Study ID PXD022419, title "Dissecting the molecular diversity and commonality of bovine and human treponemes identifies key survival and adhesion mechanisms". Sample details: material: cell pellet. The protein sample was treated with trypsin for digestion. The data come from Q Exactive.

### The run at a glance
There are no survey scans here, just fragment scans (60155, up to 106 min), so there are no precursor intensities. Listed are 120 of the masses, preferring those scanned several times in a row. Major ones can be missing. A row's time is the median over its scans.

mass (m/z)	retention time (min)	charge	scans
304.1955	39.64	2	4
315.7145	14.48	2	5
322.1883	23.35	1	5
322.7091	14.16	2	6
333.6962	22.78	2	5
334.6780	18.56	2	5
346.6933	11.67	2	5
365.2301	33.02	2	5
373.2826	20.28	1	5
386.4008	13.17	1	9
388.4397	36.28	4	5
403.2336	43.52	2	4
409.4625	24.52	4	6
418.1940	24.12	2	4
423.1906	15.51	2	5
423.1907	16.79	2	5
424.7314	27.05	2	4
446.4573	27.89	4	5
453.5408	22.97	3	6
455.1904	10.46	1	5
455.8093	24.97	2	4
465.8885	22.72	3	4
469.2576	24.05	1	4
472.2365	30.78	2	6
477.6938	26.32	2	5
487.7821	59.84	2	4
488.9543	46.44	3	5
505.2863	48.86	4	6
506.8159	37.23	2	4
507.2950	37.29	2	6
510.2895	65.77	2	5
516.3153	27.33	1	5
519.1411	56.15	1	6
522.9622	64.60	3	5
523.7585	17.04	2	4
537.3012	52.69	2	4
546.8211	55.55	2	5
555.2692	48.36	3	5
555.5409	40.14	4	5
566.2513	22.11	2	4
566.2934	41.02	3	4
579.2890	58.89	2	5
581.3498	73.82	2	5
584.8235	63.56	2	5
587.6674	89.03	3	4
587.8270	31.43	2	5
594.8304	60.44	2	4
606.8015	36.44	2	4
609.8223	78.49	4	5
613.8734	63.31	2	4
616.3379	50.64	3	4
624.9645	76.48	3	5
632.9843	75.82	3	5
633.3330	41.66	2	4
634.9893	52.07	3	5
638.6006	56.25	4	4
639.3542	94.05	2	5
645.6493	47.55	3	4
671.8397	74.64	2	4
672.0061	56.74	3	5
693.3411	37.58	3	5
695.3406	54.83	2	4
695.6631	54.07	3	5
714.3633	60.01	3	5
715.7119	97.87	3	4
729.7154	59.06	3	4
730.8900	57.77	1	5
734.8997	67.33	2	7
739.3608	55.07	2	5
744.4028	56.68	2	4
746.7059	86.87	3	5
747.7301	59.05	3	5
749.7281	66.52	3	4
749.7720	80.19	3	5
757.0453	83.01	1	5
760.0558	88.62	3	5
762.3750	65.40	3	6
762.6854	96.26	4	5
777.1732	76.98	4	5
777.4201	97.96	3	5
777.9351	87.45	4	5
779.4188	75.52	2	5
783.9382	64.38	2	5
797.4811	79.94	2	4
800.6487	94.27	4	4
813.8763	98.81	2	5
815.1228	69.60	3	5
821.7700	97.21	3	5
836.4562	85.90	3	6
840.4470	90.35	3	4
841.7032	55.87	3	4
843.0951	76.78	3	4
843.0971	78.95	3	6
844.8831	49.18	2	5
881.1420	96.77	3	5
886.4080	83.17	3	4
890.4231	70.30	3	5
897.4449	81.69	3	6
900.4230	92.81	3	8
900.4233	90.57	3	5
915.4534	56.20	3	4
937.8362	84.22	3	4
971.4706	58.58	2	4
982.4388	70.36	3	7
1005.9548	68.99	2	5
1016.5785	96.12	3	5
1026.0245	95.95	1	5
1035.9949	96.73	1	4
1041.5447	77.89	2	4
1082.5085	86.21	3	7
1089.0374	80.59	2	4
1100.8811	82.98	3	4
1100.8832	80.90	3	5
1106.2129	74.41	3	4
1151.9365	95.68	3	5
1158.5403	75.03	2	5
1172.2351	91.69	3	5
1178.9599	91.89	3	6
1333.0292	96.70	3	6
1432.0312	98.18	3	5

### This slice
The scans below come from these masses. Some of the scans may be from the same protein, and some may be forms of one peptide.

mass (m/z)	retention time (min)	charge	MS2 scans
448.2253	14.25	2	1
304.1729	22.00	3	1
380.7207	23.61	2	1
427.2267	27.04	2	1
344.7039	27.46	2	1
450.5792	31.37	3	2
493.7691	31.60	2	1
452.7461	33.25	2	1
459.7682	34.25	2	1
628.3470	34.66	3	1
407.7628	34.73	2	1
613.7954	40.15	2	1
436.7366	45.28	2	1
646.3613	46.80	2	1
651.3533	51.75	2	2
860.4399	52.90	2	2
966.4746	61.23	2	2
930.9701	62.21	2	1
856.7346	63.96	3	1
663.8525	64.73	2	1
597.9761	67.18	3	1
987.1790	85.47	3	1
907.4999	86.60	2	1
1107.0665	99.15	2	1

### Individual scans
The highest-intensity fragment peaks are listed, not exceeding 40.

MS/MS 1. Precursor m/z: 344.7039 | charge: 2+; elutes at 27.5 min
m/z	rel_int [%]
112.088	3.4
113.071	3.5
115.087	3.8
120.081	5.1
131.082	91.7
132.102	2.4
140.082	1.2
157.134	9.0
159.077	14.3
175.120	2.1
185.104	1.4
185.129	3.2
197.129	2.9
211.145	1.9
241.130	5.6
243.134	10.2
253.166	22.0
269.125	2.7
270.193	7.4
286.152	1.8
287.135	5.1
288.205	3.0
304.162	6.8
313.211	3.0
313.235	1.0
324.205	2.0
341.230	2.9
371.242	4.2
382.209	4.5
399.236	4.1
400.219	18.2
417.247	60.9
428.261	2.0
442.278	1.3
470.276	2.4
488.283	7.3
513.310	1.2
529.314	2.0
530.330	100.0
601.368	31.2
Candidates:
1. SALAGAAK (fairly high, 95%)
Fragment assignments:
417.247: y5
530.330: y6
601.368: y7
159.077: b2
400.219: b5
513.310: y6-NH3
382.209: b5-H2O
131.082: a2
157.134: int(AL-CO)
185.129: int(AL)

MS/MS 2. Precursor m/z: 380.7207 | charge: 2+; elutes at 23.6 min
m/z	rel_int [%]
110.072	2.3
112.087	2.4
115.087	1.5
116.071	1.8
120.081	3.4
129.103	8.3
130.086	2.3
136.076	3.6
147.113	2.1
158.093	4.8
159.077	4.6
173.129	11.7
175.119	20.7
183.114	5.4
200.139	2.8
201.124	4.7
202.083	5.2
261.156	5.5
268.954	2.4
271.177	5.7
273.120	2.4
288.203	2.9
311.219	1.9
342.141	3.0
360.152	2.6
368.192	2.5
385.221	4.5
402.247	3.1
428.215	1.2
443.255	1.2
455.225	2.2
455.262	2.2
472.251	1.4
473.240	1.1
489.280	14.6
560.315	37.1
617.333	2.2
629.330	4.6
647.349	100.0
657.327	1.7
Candidates:
1. ISASNLR (high, 99%)
Fragment assignments:
175.119: y1
288.203: y2
402.247: y3
489.280: y4
560.315: y5
647.349: y6
201.124: b2
473.240: b5
158.093: y1-NH3
271.177: y2-NH3
385.221: y3-NH3
472.251: y4-NH3
183.114: b2-H2O
455.225: b5-H2O
173.129: a2
159.077: int(SA)
202.083: int(SN)
273.120: int(ASN)
360.152: int(SASN)
112.087: Imm-R-NH3

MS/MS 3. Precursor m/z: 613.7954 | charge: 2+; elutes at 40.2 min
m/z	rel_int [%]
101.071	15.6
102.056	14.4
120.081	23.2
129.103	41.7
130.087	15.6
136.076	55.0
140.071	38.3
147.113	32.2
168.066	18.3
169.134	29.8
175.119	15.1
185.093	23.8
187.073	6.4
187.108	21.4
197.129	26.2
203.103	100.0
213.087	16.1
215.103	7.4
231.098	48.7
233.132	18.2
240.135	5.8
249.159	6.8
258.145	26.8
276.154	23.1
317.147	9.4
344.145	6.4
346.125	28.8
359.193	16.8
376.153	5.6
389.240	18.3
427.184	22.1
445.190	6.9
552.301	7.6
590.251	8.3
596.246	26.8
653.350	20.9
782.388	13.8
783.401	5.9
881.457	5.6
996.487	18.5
Candidates:
1. TEDVETYIEK (high, 99%)
Fragment assignments:
147.113: y1
276.154: y2
389.240: y3
552.301: y4
653.350: y5
782.388: y6
881.457: y7
996.487: y8
231.098: b2
346.125: b3
445.190: b4
129.103: y1-H2O
130.087: y1-NH3
258.145: y2-H2O
213.087: b2-H2O
427.184: b4-H2O
203.103: a2
187.108: int(DV-CO)
215.103: int(DV)
344.145: int(EDV)
102.056: Imm-E
136.076: Imm-Y

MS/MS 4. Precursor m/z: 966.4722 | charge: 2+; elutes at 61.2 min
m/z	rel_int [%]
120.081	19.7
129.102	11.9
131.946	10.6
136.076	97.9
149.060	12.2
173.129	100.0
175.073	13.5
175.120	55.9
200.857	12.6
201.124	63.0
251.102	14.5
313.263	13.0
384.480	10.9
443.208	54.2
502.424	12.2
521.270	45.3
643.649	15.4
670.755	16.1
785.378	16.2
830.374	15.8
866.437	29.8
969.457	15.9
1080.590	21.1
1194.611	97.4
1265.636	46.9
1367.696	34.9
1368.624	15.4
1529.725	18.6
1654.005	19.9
Candidates:
1. SISDYTANLTMTIGTTSR (fairly high, 90%)
Fragment assignments:
175.120: y1
521.270: y5
866.437: y8
1080.590: y10
1194.611: y11
1265.636: y12
201.124: b2
173.129: a2
136.076: Imm-Y

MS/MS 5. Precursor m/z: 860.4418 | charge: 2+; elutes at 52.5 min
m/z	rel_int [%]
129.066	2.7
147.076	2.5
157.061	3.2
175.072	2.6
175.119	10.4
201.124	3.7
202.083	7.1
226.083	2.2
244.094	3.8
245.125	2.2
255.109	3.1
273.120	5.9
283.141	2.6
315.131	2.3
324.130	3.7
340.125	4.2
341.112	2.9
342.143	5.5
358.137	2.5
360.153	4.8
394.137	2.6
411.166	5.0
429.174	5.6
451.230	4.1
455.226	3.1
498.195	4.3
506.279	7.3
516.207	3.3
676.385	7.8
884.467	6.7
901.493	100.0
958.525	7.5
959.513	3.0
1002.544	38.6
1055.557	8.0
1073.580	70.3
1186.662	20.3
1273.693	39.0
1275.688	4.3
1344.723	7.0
Candidates:
1. SSSGGASLATPQGLSLMR (high, 99%)
Fragment assignments:
175.119: y1
506.279: y4
676.385: y6
901.493: y8
1002.544: y9
1073.580: y10
1186.662: y11
1273.693: y12
1344.723: y13
175.072: b2
884.467: y8-NH3
1055.557: y10-H2O
157.061: b2-H2O
244.094: b3-H2O
358.137: b5-H2O
429.174: b6-H2O
516.207: b7-H2O
147.076: a2
129.066: int(GA)
201.124: int(SL)
202.083: int(SGG)
273.120: int(SGGA)
283.141: int(PQG)

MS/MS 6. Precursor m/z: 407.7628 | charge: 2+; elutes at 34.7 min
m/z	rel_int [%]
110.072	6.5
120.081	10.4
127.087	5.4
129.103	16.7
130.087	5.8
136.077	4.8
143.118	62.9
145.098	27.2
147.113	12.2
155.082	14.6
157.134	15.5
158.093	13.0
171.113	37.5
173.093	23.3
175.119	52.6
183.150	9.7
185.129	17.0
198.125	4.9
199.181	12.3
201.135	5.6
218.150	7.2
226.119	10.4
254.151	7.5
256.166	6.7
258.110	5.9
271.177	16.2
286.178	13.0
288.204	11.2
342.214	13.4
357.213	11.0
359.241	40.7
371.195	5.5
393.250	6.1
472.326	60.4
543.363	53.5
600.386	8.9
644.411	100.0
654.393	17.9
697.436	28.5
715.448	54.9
Candidates:
1. VATALALR (high, 99%)
Fragment assignments:
175.119: y1
288.204: y2
359.241: y3
472.326: y4
543.363: y5
644.411: y6
715.448: y7
171.113: b2
158.093: y1-NH3
271.177: y2-NH3
342.214: y3-NH3
697.436: y7-H2O
254.151: b3-H2O
143.118: a2
145.098: int(AT-CO)
155.082: int(AT-H2O)
157.134: int(AL-CO)
173.093: int(AT)
185.129: int(AL)
256.166: int(ALA)
286.178: int(TAL)
357.213: int(ATAL)

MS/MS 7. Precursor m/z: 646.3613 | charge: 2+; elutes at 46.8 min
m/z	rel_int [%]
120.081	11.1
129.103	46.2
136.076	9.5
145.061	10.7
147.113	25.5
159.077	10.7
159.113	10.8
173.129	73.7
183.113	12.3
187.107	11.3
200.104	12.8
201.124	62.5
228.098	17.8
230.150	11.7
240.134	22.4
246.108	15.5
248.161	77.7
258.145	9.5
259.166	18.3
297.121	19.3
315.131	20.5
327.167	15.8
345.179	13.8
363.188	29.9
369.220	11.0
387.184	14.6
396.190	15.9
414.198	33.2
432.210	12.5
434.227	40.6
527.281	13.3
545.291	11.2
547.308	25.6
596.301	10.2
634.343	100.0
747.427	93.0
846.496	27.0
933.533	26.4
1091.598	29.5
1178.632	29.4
Candidates:
1. ISGTSVISLADTK (high, 99%)
Fragment assignments:
147.113: y1
248.161: y2
363.188: y3
434.227: y4
547.308: y5
634.343: y6
747.427: y7
846.496: y8
933.533: y9
1091.598: y11
1178.632: y12
201.124: b2
258.145: b3
545.291: b6
129.103: y1-H2O
345.179: y3-H2O
183.113: b2-H2O
240.134: b3-H2O
527.281: b6-H2O
173.129: a2
230.150: a3
145.061: int(SG)
159.077: int(GT)
159.113: int(SV-CO)
187.107: int(SV)
228.098: int(SGT-H2O)
246.108: int(SGT)

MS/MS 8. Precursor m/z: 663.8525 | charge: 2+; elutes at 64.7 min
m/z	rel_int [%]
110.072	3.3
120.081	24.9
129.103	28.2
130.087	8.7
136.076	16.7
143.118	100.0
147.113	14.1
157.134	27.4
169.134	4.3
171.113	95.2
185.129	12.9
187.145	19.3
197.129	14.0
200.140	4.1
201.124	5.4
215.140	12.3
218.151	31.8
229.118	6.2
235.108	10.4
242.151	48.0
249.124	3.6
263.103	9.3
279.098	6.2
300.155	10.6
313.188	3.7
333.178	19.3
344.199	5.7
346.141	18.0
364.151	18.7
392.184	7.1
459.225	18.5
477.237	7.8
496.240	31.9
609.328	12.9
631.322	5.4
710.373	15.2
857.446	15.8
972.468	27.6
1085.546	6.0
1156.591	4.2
Candidates:
1. GLALDFTIYDAK (high, 99%)
Fragment assignments:
147.113: y1
218.151: y2
333.178: y3
496.240: y4
609.328: y5
710.373: y6
857.446: y7
972.468: y8
1085.546: y9
1156.591: y10
171.113: b2
242.151: b3
129.103: y1-H2O
130.087: y1-NH3
200.140: y2-H2O
201.124: y2-NH3
143.118: a2
157.134: int(LA-CO)
185.129: int(LA)
187.145: int(TI-CO)
197.129: int(TI-H2O)
215.140: int(TI)
229.118: int(LD)
235.108: int(DF-CO)
249.124: int(FT)
263.103: int(DF)
279.098: int(YD)
300.155: int(ALD)
346.141: int(DFT-H2O)
364.151: int(DFT)
392.184: int(IYD)
477.237: int(LDFT)
120.081: Imm-F
136.076: Imm-Y

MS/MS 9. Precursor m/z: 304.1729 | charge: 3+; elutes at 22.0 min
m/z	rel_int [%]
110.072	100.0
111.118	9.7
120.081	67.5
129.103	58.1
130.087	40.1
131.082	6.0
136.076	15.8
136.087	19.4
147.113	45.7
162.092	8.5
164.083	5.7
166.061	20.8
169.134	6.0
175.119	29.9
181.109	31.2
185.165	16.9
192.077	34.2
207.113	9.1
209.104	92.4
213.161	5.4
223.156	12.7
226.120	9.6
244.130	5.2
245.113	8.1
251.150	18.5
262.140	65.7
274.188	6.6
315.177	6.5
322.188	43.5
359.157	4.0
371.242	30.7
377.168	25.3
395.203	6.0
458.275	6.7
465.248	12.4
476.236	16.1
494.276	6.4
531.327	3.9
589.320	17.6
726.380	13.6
Candidates:
1. LAHLVDDK (high, 99%)
Fragment assignments:
147.113: y1
262.140: y2
377.168: y3
476.236: y4
589.320: y5
726.380: y6
322.188: b3
129.103: y1-H2O
130.087: y1-NH3
244.130: y2-H2O
245.113: y2-NH3
359.157: y3-H2O
181.109: int(AH-CO)
185.165: int(LV-CO)
209.104: int(AH)
213.161: int(LV)
223.156: int(HL-CO)
251.150: int(HL)
465.248: int(HLVD)
110.072: Imm-H

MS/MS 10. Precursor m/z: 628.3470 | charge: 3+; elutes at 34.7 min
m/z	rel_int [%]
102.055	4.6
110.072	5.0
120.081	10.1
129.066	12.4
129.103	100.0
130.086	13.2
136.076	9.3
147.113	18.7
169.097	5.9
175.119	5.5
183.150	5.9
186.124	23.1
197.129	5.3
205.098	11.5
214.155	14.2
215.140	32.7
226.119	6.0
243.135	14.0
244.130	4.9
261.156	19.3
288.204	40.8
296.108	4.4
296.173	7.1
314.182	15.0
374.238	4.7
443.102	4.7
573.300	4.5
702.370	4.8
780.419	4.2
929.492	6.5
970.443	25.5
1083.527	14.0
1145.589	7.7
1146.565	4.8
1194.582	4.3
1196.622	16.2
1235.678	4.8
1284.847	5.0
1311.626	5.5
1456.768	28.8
Candidates:
1. GKQIPLTERDEEIINK (fairly high, 90%)
Fragment assignments:
147.113: y1
261.156: y2
374.238: y3
1145.589: y9
573.300: y9++
1456.768: y12
186.124: b2
314.182: b3
129.103: y1-H2O
130.086: y1-NH3
244.130: y2-NH3
169.097: b2-NH3
296.173: b3-H2O
102.055: Imm-E

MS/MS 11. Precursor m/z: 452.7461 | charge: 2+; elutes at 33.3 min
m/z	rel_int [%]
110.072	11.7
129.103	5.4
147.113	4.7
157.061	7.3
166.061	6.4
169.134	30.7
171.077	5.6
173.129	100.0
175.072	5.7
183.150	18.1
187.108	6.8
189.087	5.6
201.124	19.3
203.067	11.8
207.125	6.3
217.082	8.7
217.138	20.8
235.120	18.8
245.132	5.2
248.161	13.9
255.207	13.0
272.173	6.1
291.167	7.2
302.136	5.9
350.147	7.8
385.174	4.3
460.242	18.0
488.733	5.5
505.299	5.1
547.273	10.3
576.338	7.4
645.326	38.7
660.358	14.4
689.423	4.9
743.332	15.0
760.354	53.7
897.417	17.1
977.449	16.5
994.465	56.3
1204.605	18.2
Candidates:
1. LMISPDTK (fairly high, 90%)
Fragment assignments:
147.113: y1
248.161: y2
460.242: y4
547.273: y5
660.358: y6
245.132: b2
129.103: y1-H2O
217.138: a2
Probable co-eluting peptide: TDLATLSGK, charge 2, m/z 453.25; its peaks: b2 217.082, y3 291.167, y5 505.299, y6 576.338, y7 689.423

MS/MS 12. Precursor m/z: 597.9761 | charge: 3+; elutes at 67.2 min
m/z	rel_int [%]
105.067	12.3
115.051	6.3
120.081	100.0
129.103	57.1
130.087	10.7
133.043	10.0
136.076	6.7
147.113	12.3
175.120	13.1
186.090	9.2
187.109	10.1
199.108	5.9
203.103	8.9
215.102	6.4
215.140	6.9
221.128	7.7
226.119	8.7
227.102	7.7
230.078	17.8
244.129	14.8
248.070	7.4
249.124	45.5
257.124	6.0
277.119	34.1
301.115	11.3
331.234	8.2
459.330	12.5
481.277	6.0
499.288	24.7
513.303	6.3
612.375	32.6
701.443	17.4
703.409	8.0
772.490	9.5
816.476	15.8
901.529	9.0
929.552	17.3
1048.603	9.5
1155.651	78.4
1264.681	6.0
Candidates:
1. FEISC[+57.0215]PELDWLVKR (medium, 80%)
2. FEISC[+57.0215]PELDWIVKR (very low, 10%)
I/L variants: identical fragment masses.
Fragment assignments (top candidate):
175.120: y1
701.443: y5
816.476: y6
929.552: y7
1155.651: y9
277.119: b2
249.124: a2
199.108: int(PE-CO)
227.102: int(PE)
248.070: int(SC[+57.0215])
120.081: Imm-F
133.043: Imm-C(cam)
Probable co-eluting peptide: GVDKVIIAGGDVDTFEEAIKALK, charge 4, m/z 597.83; its peaks: y1 147.113, y3 331.234, y4 459.330, b5 499.288, b6 612.375, y7 772.490, y9 1048.603, y11 1264.681

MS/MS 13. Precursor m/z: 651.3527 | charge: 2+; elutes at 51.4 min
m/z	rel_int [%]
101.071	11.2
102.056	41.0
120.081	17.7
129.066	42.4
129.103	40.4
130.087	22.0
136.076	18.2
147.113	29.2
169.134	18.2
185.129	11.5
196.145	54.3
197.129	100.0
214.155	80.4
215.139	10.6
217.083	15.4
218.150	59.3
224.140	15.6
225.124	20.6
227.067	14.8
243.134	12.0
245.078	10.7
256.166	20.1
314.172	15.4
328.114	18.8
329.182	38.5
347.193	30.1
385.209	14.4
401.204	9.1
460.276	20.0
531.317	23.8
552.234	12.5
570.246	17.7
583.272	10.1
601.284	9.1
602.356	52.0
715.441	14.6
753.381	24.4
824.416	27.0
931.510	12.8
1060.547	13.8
Candidates:
1. QIEDTIAAIEAK (high, 99%)
Fragment assignments:
147.113: y1
218.150: y2
347.193: y3
460.276: y4
531.317: y5
602.356: y6
715.441: y7
931.510: y9
1060.547: y10
129.103: y1-H2O
130.087: y1-NH3
329.182: y3-H2O
224.140: b2-H2O
225.124: b2-NH3
570.246: b5-NH3
753.381: b7-H2O
824.416: b8-H2O
101.071: a1
214.155: a2
185.129: int(IA)
197.129: int(TI-H2O)
215.139: int(TI)
217.083: int(DT)
227.067: int(ED-H2O)
243.134: int(IE)
245.078: int(ED)
256.166: int(IAA)
314.172: int(AIE)
385.209: int(AAIE)
401.204: int(DTIA)
102.056: Imm-E

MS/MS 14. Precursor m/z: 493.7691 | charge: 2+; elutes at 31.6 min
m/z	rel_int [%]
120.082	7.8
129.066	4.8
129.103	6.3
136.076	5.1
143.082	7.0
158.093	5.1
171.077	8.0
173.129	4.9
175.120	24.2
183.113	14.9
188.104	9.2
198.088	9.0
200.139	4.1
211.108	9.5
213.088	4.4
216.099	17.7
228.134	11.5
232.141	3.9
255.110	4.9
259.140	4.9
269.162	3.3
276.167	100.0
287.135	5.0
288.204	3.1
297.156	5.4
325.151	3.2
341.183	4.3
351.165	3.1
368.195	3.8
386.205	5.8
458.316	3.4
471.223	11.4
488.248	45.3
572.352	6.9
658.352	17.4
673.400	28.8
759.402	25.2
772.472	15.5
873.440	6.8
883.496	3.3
Candidates:
1. LNTGIPDTR (high, 99%)
Fragment assignments:
175.120: y1
276.167: y2
488.248: y4
658.352: y6
759.402: y7
873.440: y8
228.134: b2
386.205: b4
158.093: y1-NH3
259.140: y2-NH3
471.223: y4-NH3
211.108: b2-NH3
368.195: b4-H2O
200.139: a2
188.104: int(NT-CO)
198.088: int(NT-H2O)
213.088: int(PD)
216.099: int(NT)

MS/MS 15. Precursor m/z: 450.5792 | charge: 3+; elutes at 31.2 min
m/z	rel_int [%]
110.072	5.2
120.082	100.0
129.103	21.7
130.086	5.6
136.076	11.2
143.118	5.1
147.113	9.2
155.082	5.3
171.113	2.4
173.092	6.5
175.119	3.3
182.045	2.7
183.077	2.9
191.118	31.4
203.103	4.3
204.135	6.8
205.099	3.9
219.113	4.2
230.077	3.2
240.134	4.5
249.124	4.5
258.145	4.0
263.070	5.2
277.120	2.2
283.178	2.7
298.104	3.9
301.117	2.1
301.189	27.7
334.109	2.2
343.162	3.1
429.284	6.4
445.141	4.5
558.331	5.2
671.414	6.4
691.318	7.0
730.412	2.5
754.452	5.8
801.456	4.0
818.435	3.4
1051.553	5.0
Candidates: no confident match

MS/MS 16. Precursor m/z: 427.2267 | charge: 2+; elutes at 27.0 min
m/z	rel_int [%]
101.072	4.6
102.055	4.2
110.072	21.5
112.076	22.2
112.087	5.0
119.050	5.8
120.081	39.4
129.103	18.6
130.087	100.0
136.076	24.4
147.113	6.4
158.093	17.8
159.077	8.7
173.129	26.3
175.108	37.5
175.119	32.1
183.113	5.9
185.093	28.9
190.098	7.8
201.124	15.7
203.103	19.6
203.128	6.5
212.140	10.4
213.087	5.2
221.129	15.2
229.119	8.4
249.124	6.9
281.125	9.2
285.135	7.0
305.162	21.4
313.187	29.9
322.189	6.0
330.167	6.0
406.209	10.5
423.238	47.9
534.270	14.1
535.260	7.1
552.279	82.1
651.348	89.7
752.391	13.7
Candidates:
1. TTVETFR (high, 99%)
Fragment assignments:
175.119: y1
322.189: y2
423.238: y3
552.279: y4
651.348: y5
752.391: y6
203.103: b2
158.093: y1-NH3
305.162: y2-NH3
406.209: y3-NH3
534.270: y4-H2O
185.093: b2-H2O
175.108: a2
173.129: int(TV-CO)
183.113: int(TV-H2O)
201.124: int(TV)
221.129: int(TF-CO)
229.119: int(VE)
249.124: int(TF)
330.167: int(TVE)
102.055: Imm-E
112.087: Imm-R-NH3
120.081: Imm-F

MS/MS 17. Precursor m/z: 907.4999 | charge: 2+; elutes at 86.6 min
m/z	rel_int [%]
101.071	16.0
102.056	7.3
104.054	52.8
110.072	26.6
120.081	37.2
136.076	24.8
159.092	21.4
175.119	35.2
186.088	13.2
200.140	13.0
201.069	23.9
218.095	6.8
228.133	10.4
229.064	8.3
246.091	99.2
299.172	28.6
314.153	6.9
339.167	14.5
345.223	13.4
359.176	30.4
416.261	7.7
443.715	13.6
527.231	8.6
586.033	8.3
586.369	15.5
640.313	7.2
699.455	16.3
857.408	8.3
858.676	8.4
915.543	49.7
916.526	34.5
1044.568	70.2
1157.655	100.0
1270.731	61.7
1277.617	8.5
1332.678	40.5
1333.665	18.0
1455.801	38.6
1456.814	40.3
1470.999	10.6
Candidates:
1. MNIGQILESELGLAGLR (high, 99%)
Fragment assignments:
175.119: y1
345.223: y3
416.261: y4
586.369: y6
699.455: y7
915.543: y9
1044.568: y10
1157.655: y11
1270.731: y12
1455.801: y14
246.091: b2
359.176: b3
229.064: b2-NH3
527.231: b5-NH3
640.313: b6-NH3
218.095: a2
186.088: int(GQ)
200.140: int(NI-CO)
228.133: int(NI)
299.172: int(IGQ)
101.071: Imm-Q
102.056: Imm-E
104.054: Imm-M
1456.814: y14 isotope

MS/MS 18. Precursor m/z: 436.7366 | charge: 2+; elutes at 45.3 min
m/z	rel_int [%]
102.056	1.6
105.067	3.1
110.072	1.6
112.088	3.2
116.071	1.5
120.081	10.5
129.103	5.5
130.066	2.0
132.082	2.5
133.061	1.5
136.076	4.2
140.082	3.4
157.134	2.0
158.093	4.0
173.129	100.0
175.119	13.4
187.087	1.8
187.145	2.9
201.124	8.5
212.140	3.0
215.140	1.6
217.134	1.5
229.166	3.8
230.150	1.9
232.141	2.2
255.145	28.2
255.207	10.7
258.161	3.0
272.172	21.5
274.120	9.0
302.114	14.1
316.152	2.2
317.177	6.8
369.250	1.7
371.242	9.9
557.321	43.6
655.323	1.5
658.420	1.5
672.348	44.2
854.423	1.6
Candidates:
1. SIDWVPR (high, 99%)
Fragment assignments:
175.119: y1
272.172: y2
371.242: y3
557.321: y4
672.348: y5
201.124: b2
316.152: b3
158.093: y1-NH3
255.145: y2-NH3
655.323: y5-NH3
173.129: a2
274.120: int(DW-CO)
302.114: int(DW)
112.088: Imm-R-NH3

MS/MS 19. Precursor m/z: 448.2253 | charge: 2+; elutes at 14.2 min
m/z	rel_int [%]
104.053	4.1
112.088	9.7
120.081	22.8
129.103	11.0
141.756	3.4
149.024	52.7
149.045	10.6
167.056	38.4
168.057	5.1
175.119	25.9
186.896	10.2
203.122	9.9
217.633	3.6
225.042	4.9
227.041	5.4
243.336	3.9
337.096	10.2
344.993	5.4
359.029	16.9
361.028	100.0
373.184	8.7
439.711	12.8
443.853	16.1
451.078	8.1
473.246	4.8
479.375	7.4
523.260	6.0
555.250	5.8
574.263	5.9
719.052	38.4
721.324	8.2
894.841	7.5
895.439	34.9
Candidates:
1. RTDSNFR (low, 40%)
Fragment assignments:
175.119: y1
523.260: y4
373.184: b3
574.263: b5
721.324: b6
439.711: prec-NH3++
895.439: prec
112.088: Imm-R-NH3
120.081: Imm-F

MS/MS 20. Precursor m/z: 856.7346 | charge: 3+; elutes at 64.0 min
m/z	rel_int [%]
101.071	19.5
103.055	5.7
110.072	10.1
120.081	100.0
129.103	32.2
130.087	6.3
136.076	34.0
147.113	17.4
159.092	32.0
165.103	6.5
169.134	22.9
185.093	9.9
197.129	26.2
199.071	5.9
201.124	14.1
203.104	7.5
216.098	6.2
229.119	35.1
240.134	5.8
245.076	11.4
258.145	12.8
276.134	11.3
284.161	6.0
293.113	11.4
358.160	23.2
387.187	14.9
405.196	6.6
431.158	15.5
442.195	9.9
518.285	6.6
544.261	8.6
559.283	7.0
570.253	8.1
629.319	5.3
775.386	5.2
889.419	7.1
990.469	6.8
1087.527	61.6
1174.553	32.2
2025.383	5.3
Candidates:
1. LDEWYESPVFQSPTNEQIEEK (high, 99%)
Fragment assignments:
147.113: y1
405.196: y3
203.104: y3++
518.285: y4
775.386: y6
889.419: y7
990.469: y8
1087.527: y9
544.261: y9++
1174.553: y10
229.119: b2
358.160: b3
129.103: y1-H2O
130.087: y1-NH3
258.145: y2-H2O
387.187: y3-H2O
629.319: y5-NH3
201.124: a2
169.134: int(PV-CO)
185.093: int(SP)
197.129: int(PV)
216.098: int(QS)
245.076: int(DE)
276.134: int(FQ)
284.161: int(SPV)
293.113: int(YE)
431.158: int(DEW)
442.195: int(PTNE)
559.283: int(PVFQS)
570.253: int(PTNEQ)
101.071: Imm-Q
120.081: Imm-F
136.076: Imm-Y
159.092: Imm-W

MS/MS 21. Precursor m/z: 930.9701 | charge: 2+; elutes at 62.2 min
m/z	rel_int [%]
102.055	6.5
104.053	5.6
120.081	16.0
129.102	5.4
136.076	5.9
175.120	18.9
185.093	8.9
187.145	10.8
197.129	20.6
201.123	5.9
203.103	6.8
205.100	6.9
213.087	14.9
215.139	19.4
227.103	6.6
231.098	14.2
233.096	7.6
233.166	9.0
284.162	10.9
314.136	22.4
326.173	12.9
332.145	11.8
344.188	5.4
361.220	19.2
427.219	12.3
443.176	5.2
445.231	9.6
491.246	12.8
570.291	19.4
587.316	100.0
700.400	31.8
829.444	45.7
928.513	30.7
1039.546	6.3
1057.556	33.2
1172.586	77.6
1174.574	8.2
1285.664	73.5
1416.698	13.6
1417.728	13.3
Candidates:
1. LTETMLDEVEIPESVR (high, 99%)
Fragment assignments:
175.120: y1
361.220: y3
587.316: y5
700.400: y6
829.444: y7
928.513: y8
1057.556: y9
1172.586: y10
1285.664: y11
1416.698: y12
215.139: b2
445.231: b4
570.291: y5-NH3
1039.546: y9-H2O
197.129: b2-H2O
326.173: b3-H2O
427.219: b4-H2O
187.145: a2
203.103: int(TE-CO)
205.100: int(TM-CO)
213.087: int(TE-H2O)
227.103: int(PE)
231.098: int(TE)
233.096: int(TM)
314.136: int(PES)
332.145: int(TET)
102.055: Imm-E
104.053: Imm-M

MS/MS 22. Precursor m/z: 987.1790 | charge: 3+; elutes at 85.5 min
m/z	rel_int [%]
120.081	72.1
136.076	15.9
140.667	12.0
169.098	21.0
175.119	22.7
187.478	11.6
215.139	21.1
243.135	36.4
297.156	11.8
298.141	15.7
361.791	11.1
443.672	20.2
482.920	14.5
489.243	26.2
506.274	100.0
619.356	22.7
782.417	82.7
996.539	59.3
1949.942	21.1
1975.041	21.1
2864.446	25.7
Candidates:
1. IEFSNPAEQTIVFTGDTLTIYLPAYR (low, 60%)
Fragment assignments:
175.119: y1
506.274: y4
619.356: y5
782.417: y6
996.539: y8
243.135: b2
489.243: y4-NH3
215.139: a2
169.098: int(PA)
298.141: int(PAE)
120.081: Imm-F
136.076: Imm-Y

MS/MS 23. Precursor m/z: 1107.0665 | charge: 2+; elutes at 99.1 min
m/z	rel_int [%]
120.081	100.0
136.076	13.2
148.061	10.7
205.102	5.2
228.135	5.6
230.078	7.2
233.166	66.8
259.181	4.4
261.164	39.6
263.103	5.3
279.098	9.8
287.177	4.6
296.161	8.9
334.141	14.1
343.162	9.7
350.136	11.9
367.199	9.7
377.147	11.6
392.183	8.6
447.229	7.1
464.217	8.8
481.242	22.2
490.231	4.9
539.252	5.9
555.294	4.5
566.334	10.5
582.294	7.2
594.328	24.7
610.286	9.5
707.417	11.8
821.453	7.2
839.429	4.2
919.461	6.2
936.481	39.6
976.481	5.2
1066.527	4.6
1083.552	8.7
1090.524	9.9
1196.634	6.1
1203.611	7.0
Candidates:
1. FLYDAPPTANILNDFLFLE (fairly high, 90%)
Fragment assignments:
148.061: y1
261.164: b2
539.252: b4
610.286: b5
976.481: b9
1090.524: b10
1203.611: b11
233.166: a2
582.294: a5
228.135: int(NI)
230.078: int(ND)
263.103: int(DF)
279.098: int(YD)
296.161: int(PPT)
343.162: int(LND)
350.136: int(YDA)
367.199: int(APPT)
377.147: int(NDF)
392.183: int(LYD)
481.242: int(PPTAN)
490.231: int(LNDF)
594.328: int(PPTANI)
120.081: Imm-F
136.076: Imm-Y

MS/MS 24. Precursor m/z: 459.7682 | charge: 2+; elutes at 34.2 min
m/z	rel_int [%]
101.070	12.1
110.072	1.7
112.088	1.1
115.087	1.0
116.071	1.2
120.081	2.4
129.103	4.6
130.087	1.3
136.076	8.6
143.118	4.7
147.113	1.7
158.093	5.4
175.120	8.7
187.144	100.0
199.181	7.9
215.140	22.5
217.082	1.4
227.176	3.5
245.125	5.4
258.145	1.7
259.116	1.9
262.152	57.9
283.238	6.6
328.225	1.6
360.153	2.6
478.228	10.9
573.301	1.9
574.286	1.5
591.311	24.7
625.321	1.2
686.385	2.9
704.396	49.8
Candidates:
1. TIILTDSR (high, 99%)
Fragment assignments:
175.120: y1
262.152: y2
478.228: y4
591.311: y5
704.396: y6
215.140: b2
328.225: b3
158.093: y1-NH3
245.125: y2-NH3
360.153: y3-NH3
573.301: y5-H2O
574.286: y5-NH3
686.385: y6-H2O
187.144: a2
199.181: int(II-CO)
217.082: int(TD)
227.176: int(II)
112.088: Imm-R-NH3

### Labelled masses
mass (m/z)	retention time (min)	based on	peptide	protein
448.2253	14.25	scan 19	RTDSNFR (only a guess)	galK, if the peptide is right
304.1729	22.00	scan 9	LAHLVDDK	rpoB
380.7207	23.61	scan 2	ISASNLR	galK
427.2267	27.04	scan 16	TTVETFR	Outer membrane lipoprotein carrier protein LolA (A0AAE6IW51)
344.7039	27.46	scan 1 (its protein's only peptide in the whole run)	SALAGAAK	Peptidase MA superfamily protein (A0A1I3I6I0) (rests on one peptide)
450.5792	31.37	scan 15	unknown	-
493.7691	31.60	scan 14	LNTGIPDTR	Outer membrane lipoprotein carrier protein LolA (A0AAE6IW51)
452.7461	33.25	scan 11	LMISPDTK	Outer membrane lipoprotein carrier protein LolA (A0AAE6IW51)
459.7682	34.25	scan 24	TIILTDSR	galK
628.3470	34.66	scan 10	GKQIPLTERDEEIINK	rpoB
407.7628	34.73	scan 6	VATALALR	galK
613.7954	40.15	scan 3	TEDVETYIEK	galK
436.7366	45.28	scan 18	SIDWVPR	whiG
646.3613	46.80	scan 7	ISGTSVISLADTK	whiG
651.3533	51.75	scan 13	QIEDTIAAIEAK	whiG
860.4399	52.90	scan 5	SSSGGASLATPQGLSLMR	Outer membrane lipoprotein carrier protein LolA (A0AAE6IW51)
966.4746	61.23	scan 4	SISDYTANLTMTIGTTSR	Outer membrane lipoprotein carrier protein LolA (A0AAE6IW51)
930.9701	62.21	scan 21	LTETMLDEVEIPESVR	galK
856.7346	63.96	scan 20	LDEWYESPVFQSPTNEQIEEK	rpoB
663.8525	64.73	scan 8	GLALDFTIYDAK	rpoB
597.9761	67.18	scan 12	FEISC[+57.0215]PELDWLVKR (I or L uncertain)	galK
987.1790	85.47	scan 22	IEFSNPAEQTIVFTGDTLTIYLPAYR (uncertain)	Outer membrane lipoprotein carrier protein LolA (A0AAE6IW51), if the peptide is right
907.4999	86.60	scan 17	MNIGQILESELGLAGLR	rpoB
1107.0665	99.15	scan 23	FLYDAPPTANILNDFLFLE	Outer membrane lipoprotein carrier protein LolA (A0AAE6IW51)

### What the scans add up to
- Scans 2, 3, 6, 12, 21 and 24: 6 peptides of Galactokinase (galK, A0A0B7GWT2, Treponema phagedenis). These scans cover residues 74-80, 130-137, 202-209, 246-261, 304-317 and 349-358 of its 384 residues. Scan 19 may belong here too.
- Scans 4, 5, 11, 14, 16 and 23: 6 peptides of Outer membrane lipoprotein carrier protein LolA (FUT82_16230, A0AAE6IW51, Treponema phagedenis). These scans cover residues 42-59, 112-129, 162-168, 172-179 and 203-230 of its 230 residues. Scan 22 may belong here too.
- Scans 7, 13 and 18: 3 peptides of RNA polymerase sigma factor WhiG (whiG, A0A0B7GXP6, Treponema phagedenis). These scans cover residues 99-105, 113-124 and 152-164 of its 262 residues.
- Scans 8, 9, 10, 17 and 20: 5 peptides of DNA-directed RNA polymerase subunit beta (rpoB, A0A0B7GX19, Treponema phagedenis). These scans cover residues 971-1008, 1045-1052 and 1142-1169 of its 1174 residues.